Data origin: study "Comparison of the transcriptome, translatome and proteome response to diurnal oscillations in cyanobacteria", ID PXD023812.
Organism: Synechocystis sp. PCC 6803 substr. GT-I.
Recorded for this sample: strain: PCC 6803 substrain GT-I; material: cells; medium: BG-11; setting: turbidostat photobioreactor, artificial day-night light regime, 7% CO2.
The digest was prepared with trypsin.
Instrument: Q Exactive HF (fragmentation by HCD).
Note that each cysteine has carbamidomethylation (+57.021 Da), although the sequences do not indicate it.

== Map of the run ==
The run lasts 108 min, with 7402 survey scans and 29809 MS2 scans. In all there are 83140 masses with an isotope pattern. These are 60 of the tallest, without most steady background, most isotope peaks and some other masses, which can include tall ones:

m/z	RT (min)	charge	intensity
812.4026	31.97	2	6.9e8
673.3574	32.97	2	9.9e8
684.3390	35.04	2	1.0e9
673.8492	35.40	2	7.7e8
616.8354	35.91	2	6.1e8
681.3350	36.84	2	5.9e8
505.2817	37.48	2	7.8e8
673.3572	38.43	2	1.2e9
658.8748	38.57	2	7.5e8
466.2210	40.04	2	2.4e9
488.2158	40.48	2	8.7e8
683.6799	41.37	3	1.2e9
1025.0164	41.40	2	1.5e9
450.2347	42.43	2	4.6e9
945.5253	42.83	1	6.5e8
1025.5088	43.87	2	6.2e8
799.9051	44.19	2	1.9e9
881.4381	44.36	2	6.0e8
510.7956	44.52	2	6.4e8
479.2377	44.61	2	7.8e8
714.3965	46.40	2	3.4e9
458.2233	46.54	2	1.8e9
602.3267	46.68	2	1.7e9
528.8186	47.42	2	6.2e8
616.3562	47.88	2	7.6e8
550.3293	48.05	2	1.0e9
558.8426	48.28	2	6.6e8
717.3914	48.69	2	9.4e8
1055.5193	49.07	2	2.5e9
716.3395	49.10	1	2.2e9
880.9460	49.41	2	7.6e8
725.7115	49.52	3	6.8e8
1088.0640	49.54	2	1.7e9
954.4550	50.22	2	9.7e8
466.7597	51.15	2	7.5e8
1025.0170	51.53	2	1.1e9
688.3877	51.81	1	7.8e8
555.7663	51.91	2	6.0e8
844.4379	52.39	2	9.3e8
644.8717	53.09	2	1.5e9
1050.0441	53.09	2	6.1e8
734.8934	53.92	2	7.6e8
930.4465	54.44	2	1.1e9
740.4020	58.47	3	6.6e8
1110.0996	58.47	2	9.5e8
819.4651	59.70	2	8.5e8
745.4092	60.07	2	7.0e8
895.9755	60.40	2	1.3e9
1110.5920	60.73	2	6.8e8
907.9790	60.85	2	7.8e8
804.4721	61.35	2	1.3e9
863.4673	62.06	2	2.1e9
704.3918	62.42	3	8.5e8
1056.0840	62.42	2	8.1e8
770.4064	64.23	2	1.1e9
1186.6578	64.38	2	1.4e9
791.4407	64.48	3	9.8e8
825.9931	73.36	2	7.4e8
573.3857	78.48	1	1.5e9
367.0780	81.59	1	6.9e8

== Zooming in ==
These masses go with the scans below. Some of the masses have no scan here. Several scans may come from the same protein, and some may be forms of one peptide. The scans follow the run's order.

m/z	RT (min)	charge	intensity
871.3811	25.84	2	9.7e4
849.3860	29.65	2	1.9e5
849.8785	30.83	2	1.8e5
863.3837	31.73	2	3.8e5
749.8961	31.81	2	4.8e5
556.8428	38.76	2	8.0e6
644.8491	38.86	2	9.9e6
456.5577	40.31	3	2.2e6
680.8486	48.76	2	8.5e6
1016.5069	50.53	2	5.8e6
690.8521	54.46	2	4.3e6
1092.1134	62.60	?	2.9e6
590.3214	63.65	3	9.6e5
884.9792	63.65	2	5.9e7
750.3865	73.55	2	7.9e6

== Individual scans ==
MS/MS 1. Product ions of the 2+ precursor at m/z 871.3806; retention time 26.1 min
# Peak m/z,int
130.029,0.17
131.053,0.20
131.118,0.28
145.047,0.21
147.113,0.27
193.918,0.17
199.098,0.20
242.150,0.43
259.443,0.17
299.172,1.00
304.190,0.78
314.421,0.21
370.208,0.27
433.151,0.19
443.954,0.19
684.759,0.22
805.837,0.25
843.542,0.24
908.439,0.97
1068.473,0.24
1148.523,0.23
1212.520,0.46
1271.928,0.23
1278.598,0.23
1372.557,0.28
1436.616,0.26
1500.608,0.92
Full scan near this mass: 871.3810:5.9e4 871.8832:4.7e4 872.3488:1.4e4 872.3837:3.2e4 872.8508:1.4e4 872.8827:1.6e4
Suggested sequence: LQGACGSCPS[Formyl]STM[Oxidation]TLK (outside chance); LQGACGSCPSS[Formyl]TM[Oxidation]TLK (outside chance); LQGACGSCPSST[Formyl]M[Oxidation]TLK (outside chance); LQGACGSCPSSTM[Oxidation]T[Formyl]LK (outside chance)
The fragments leave the site open.
From: NifU protein (ssl2667, P74558), if the peptide is right
Labelled peaks (best match): y1 at 147.113, y8 at 908.439, y9 at 1068.473, y11 at 1212.520, y12 at 1372.557, y14 at 1500.608, b2 at 242.150, b3 at 299.172, b4 at 370.208, y11-CH4SO at 1148.523, y14-CH4SO at 1436.616, y15-H2O++ at 805.837

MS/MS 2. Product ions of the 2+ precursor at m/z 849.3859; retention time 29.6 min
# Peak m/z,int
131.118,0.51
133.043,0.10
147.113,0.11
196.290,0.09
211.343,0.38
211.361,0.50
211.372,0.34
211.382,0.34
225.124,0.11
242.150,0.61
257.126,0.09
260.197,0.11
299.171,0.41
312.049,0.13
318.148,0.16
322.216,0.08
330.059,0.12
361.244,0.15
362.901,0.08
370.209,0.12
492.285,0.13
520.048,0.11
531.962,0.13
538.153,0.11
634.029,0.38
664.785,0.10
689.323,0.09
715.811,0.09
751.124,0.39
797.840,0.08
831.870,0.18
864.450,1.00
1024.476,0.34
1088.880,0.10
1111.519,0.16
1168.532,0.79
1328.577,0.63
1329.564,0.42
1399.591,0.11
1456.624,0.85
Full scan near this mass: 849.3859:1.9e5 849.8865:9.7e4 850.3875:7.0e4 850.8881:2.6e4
Suggested sequence: LQGACGSCPSSTMTLK (secure)
From: NifU protein (ssl2667, P74558)
Labelled peaks: y1 at 147.113, y2 at 260.197, y3 at 361.244, y4 at 492.285, y8 at 864.450, y9 at 1024.476, y10 at 1111.519, y11 at 1168.532, y12 at 1328.577, y12++ at 664.785, y13 at 1399.591, y14 at 1456.624, b2 at 242.150, b3 at 299.171, b4 at 370.209, b2-NH3 at 225.124, internal QGA at 257.126, imm C(cam) at 133.043

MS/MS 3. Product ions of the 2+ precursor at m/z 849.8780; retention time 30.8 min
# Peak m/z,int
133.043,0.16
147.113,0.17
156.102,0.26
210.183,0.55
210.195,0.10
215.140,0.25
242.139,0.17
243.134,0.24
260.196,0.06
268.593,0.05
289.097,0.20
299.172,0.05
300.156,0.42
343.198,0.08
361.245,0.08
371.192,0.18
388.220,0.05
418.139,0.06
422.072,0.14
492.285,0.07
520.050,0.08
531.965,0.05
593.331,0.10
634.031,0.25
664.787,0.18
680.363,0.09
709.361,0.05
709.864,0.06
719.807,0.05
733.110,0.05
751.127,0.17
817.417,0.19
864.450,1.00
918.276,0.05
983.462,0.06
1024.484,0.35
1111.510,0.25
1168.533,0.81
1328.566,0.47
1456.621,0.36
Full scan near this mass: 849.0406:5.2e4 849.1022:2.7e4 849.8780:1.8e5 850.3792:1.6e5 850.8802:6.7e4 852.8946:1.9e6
Against scan 2, the neutral mass is about 0.98 Da heavier. Recurring here: that scan's y4, y8, y9, y10, y11, y12, y12++ and y14. Shifted by that mass: scan 2's b2 to 243.134, b3 to 300.156, b4 to 371.192.
Suggested sequence: LQ[Deamidated]GACGSCPSSTMTLK (probable)
From: NifU protein (ssl2667, P74558)
Labelled peaks: y1 at 147.113, y2 at 260.196, y3 at 361.245, y4 at 492.285, y5 at 593.331, y6 at 680.363, y8 at 864.450, y9 at 1024.484, y10 at 1111.510, y11 at 1168.533, y12 at 1328.566, y12++ at 664.787, y14 at 1456.621, b2 at 243.134, b3 at 300.156, b4 at 371.192, y14-H2O++ at 719.807, a2 at 215.140, a4 at 343.198, internal GAC at 289.097, internal Q[Deamidated]GAC at 418.139, imm C(cam) at 133.043

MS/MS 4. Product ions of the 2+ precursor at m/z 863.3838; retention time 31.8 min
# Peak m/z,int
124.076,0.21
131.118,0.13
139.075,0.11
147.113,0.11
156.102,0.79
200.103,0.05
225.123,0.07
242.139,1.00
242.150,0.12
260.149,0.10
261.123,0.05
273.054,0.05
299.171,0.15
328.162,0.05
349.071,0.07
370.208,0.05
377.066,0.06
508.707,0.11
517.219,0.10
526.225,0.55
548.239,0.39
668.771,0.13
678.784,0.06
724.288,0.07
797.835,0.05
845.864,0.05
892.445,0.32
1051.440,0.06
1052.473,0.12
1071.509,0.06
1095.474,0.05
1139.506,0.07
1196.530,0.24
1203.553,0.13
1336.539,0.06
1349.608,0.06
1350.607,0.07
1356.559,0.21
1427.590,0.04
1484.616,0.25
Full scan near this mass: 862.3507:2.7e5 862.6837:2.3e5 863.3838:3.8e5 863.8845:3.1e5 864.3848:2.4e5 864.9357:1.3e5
Suggested sequence: LQGACGSCPS[Formyl]STMTLK (outside chance); LQGACGSCPSS[Formyl]TMTLK (outside chance); LQGACGSCPSSTMT[Formyl]LK (outside chance); LQGACGSCPSST[Formyl]MTLK (outside chance)
The fragments leave the site open.
From: NifU protein (ssl2667, P74558)
Labelled peaks (best match): y1 at 147.113, y8 at 892.445, y9 at 1052.473, y10 at 1139.506, y11 at 1196.530, y12 at 1356.559, y12++ at 678.784, y13 at 1427.590, y14 at 1484.616, b2 at 242.150, b3 at 299.171, b4 at 370.208, y15-H2O++ at 797.835, b2-NH3 at 225.123

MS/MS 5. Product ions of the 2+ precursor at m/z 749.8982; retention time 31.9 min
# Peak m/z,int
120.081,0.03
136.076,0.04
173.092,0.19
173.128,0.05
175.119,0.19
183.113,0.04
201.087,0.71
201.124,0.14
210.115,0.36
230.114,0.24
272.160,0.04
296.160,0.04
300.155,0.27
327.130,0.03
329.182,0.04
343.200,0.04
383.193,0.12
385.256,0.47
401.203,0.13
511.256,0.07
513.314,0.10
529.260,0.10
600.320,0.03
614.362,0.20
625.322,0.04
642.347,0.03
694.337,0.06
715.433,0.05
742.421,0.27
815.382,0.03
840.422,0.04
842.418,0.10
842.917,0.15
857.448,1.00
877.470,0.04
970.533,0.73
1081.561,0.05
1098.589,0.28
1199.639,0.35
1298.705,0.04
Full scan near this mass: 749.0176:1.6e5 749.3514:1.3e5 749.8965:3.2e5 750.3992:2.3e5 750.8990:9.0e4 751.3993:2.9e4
Suggested sequence: AEVTQLN[Deamidated]QTQPIR (secure)
From: Lipoprotein NlpD (nlpD, P74517)
Labelled peaks: y1 at 175.119, y3 at 385.256, y4 at 513.314, y5 at 614.362, y6 at 742.421, y7 at 857.448, y8 at 970.533, y9 at 1098.589, y10 at 1199.639, y10++ at 600.320, y11 at 1298.705, b2 at 201.087, b3 at 300.155, b4 at 401.203, b5 at 529.260, b6 at 642.347, y7-NH3 at 840.422, y9-NH3 at 1081.561, b4-H2O at 383.193, b5-H2O at 511.256, b6-NH3 at 625.322, a2 at 173.092, a3 at 272.160, internal VT-CO at 173.128, internal VT-H2O at 183.113, internal VT at 201.124, internal TQ at 230.114, internal VTQ at 329.182, internal TQL at 343.200

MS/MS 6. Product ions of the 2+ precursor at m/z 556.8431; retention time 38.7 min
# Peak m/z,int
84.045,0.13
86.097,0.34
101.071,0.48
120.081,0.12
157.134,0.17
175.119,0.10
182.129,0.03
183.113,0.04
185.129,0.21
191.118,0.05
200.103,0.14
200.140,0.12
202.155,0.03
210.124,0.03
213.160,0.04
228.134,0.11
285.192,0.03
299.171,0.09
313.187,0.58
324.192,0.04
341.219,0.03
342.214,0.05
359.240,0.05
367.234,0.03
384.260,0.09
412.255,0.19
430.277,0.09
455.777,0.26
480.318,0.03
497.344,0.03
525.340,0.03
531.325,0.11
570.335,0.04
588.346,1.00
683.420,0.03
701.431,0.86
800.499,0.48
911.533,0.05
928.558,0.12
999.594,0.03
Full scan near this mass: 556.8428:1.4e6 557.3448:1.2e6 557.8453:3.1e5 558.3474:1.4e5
Suggested sequence: LAQVLGTAALR (secure)
From: Histidinol-phosphate aminotransferase (hisC, P73807)
Labelled peaks: y1 at 175.119, y3 at 359.240, y4 at 430.277, y5 at 531.325, y6 at 588.346, y7 at 701.431, y8 at 800.499, y9 at 928.558, y10 at 999.594, b2 at 185.129, b3 at 313.187, b4 at 412.255, b5 at 525.340, y3-NH3 at 342.214, y6-H2O at 570.335, y9-NH3 at 911.533, y9-H2O++ at 455.777, a2 at 157.134, a3 at 285.192, a4 at 384.260, a5 at 497.344, internal AQ at 200.103, internal QV-CO at 200.140, internal VL at 213.160, internal QV at 228.134, internal AQV at 299.171, internal QVL at 341.219, imm Q-NH3 at 84.045, imm L/I at 86.097, imm Q at 101.071

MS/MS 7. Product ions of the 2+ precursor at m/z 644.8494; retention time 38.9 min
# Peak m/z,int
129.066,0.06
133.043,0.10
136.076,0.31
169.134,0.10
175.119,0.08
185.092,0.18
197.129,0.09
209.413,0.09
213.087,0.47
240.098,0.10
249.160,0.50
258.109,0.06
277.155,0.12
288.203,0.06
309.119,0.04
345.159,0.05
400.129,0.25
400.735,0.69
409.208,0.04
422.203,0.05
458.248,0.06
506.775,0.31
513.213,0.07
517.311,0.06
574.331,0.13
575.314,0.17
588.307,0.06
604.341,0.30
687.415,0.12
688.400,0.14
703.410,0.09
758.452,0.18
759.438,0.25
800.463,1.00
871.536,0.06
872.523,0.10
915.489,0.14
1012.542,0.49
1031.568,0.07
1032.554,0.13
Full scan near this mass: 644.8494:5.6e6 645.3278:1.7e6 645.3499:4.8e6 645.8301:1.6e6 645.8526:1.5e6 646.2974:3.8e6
Suggested sequence: LYPDPVSTQLR (secure)
From: Histidinol-phosphate aminotransferase (hisC, P73807)
Labelled peaks: y1 at 175.119, y2 at 288.203, y4 at 517.311, y5 at 604.341, y6 at 703.410, y7 at 800.463, y7++ at 400.735, y8 at 915.489, y8++ at 458.248, y9 at 1012.542, y9++ at 506.775, y10++ at 588.307, b2 at 277.155, a2 at 249.160, internal PV-CO at 169.134, internal PD-CO at 185.092, internal PV at 197.129, internal PD at 213.087, internal PDPV at 409.208, imm Y at 136.076

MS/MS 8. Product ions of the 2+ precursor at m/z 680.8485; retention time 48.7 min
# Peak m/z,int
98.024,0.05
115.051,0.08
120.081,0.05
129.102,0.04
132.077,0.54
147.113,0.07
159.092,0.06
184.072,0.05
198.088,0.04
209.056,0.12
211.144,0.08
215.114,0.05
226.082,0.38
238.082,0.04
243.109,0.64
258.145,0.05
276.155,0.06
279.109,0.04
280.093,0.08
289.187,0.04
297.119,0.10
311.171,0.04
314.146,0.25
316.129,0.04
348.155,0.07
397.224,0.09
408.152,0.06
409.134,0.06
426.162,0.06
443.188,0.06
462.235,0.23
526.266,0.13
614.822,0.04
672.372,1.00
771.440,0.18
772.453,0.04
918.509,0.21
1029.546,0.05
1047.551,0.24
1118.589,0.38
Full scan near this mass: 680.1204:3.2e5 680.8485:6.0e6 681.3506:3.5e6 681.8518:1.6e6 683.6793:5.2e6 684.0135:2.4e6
Suggested sequence: NQAEFVPLWEK (secure)
From: Histidinol-phosphate aminotransferase (hisC, P73807)
Labelled peaks: y1 at 147.113, y2 at 276.155, y3 at 462.235, y5 at 672.372, y6 at 771.440, y7 at 918.509, y8 at 1047.551, y9 at 1118.589, b2 at 243.109, b3 at 314.146, b4 at 443.188, y1-H2O at 129.102, y2-H2O at 258.145, y8-H2O at 1029.546, y10-H2O++ at 614.822, b2-NH3 at 226.082, b3-NH3 at 297.119, b4-NH3 at 426.162, a2 at 215.114, internal PL at 211.144, internal WE at 316.129, internal AEF at 348.155, internal PLW at 397.224, internal PLWE at 526.266, imm F at 120.081, imm W at 159.092

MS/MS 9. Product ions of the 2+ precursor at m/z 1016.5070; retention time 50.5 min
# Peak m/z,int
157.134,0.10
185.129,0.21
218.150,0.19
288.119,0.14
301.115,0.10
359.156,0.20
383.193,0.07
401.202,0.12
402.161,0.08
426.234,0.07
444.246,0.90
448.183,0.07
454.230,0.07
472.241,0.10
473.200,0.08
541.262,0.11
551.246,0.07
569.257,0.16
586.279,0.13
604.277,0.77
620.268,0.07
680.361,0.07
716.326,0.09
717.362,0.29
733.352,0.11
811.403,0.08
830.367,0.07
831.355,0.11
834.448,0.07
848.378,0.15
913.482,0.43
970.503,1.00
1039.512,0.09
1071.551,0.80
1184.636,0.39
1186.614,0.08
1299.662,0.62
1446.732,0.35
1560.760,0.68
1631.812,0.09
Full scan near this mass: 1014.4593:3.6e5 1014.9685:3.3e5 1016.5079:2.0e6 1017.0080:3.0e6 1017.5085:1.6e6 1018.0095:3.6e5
Suggested sequence: IATDANFDLTGPVICPEAK (secure)
From: Histidinol-phosphate aminotransferase (hisC, P73807)
Labelled peaks: y2 at 218.150, y4 at 444.246, y5 at 604.277, y6 at 717.362, y8 at 913.482, y9 at 970.503, y10 at 1071.551, y11 at 1184.636, y12 at 1299.662, y13 at 1446.732, y14 at 1560.760, y15 at 1631.812, b2 at 185.129, b4 at 401.202, b5 at 472.241, b6 at 586.279, b7 at 733.352, b8 at 848.378, y4-H2O at 426.234, b4-H2O at 383.193, b5-H2O at 454.230, b6-NH3 at 569.257, b7-NH3 at 716.326, b8-H2O at 830.367, b8-NH3 at 831.355, a2 at 157.134, internal ATD at 288.119, internal DAN at 301.115, internal ATDA at 359.156, internal TDAN at 402.161, internal DANF at 448.183

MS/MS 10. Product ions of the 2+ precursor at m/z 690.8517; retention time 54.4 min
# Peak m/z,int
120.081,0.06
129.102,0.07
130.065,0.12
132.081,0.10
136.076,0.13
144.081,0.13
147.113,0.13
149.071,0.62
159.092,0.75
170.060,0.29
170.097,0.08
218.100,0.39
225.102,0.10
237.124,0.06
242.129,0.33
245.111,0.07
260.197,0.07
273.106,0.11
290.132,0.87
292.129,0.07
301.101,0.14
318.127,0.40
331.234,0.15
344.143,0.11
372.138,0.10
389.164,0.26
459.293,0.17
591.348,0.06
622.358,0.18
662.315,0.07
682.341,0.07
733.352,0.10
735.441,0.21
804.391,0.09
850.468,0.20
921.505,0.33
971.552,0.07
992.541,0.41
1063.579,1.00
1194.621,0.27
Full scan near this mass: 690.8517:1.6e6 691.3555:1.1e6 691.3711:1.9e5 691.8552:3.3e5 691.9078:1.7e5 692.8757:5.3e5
Suggested sequence: WMAAADLYQALK (secure)
From: Histidinol-phosphate aminotransferase (hisC, P73807)
Labelled peaks: y1 at 147.113, y2 at 260.197, y3 at 331.234, y4 at 459.293, y5 at 622.358, y6 at 735.441, y7 at 850.468, y8 at 921.505, y9 at 992.541, y10 at 1063.579, y11 at 1194.621, b2 at 318.127, b3 at 389.164, y1-H2O at 129.102, a2 at 290.132, prec-NH3++ at 682.341, internal YQ at 292.129, imm Y at 136.076, imm W at 159.092

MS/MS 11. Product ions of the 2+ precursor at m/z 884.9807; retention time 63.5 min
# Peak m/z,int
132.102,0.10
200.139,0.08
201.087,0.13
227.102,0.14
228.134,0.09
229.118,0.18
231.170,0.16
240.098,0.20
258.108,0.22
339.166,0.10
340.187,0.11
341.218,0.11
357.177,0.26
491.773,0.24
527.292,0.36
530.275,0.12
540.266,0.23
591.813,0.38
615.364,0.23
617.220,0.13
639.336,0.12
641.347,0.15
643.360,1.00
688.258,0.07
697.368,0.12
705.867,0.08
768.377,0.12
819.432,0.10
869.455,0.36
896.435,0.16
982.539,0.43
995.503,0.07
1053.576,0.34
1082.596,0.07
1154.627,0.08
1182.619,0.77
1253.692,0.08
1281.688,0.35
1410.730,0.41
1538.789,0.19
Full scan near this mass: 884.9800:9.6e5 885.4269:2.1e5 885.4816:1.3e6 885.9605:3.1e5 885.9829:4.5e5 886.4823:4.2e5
Suggested sequence: LREMIPEIAEVEQVL (secure)
From: NifU protein (ssl2667, P74558)
Labelled peaks: y1 at 132.102, y2 at 231.170, b4 at 530.275, b5 at 643.360, b7 at 869.455, b8 at 982.539, b8++ at 491.773, b9 at 1053.576, b9++ at 527.292, b10 at 1182.619, b10++ at 591.813, b11 at 1281.688, b11++ at 641.347, b12 at 1410.730, b12++ at 705.867, b13 at 1538.789, b14++ at 819.432, y3-H2O at 341.218, a5 at 615.364, a10 at 1154.627, a11 at 1253.692, internal QV-CO at 200.139, internal AE at 201.087, internal PE at 227.102, internal QV at 228.134, internal EV at 229.118, internal EQ-H2O at 240.098, internal EQ at 258.108, internal VEQ-H2O at 339.166, internal IPE at 340.187, internal VEQ at 357.177, internal PEIAE at 540.266, internal PEIAEV at 639.336

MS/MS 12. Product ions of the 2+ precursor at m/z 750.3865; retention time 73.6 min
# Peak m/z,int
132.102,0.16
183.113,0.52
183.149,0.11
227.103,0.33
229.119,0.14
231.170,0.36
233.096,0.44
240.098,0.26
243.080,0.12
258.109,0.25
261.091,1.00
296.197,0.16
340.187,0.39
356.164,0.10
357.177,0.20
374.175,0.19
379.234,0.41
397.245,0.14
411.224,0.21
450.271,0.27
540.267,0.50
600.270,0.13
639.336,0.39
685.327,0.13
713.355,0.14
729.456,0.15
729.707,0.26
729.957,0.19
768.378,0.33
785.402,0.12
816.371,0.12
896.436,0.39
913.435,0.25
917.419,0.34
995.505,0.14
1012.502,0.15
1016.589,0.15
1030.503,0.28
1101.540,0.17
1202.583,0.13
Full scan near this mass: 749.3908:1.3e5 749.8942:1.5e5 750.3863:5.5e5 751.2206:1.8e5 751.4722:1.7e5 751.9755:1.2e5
Compared with scan 11, this peptide measures about 269.19 Da lighter. Recurring here: that scan's y1 and y2. Moved by the same mass: that scan's b4 to 261.091 (b2 here), b5 to 374.175 (b3 here), b7 to 600.270 (b5 here), b8 to 713.355 (b6 here), b10 to 913.435 (b8 here).
Suggested sequence: EMIPEIAEVEQVL (secure)
From: NifU protein (ssl2667, P74558)
Labelled peaks: y1 at 132.102, y2 at 231.170, b2 at 261.091, b3 at 374.175, b5 at 600.270, b6 at 713.355, b8 at 913.435, b9 at 1012.502, b2-H2O at 243.080, b3-H2O at 356.164, a2 at 233.096, internal IPE at 340.187, internal VEQ at 357.177, internal PEIA at 411.224, internal PEIAE at 540.267, internal PEIAEV at 639.336

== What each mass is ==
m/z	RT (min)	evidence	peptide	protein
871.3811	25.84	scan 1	LQGACGSCPS[Formyl]STM[Oxidation]TLK (only a guess)	NifU protein (P74558), if the peptide is right
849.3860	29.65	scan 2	LQGACGSCPSSTMTLK	NifU protein (P74558)
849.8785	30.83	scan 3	LQ[Deamidated]GACGSCPSSTMTLK	NifU protein (P74558)
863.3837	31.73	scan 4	LQGACGSCPS[Formyl]STMTLK (site uncertain)	NifU protein (P74558)
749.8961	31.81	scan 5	AEVTQLN[Deamidated]QTQPIR	nlpD
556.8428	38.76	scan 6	LAQVLGTAALR	hisC
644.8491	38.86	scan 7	LYPDPVSTQLR	hisC
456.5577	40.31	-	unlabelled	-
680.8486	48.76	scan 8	NQAEFVPLWEK	hisC
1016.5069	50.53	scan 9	IATDANFDLTGPVICPEAK	hisC
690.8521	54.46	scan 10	WMAAADLYQALK	hisC
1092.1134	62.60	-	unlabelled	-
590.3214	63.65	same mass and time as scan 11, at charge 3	LREMIPEIAEVEQVL	NifU protein (P74558)
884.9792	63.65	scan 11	LREMIPEIAEVEQVL	NifU protein (P74558)
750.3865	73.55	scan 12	EMIPEIAEVEQVL	NifU protein (P74558)

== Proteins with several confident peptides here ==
- Scans 2, 3, 4, 11 and 12: 3 peptides of NifU protein (ssl2667, P74558). These scans cover residues 40-55 and 62-76 of its 76 residues. Scan 1 may belong here too.
- Scans 6, 7, 8, 9 and 10: 5 peptides of Histidinol-phosphate aminotransferase (hisC, P73807). These scans cover residues 54-64, 126-144, 241-262 and 295-306 of its 349 residues.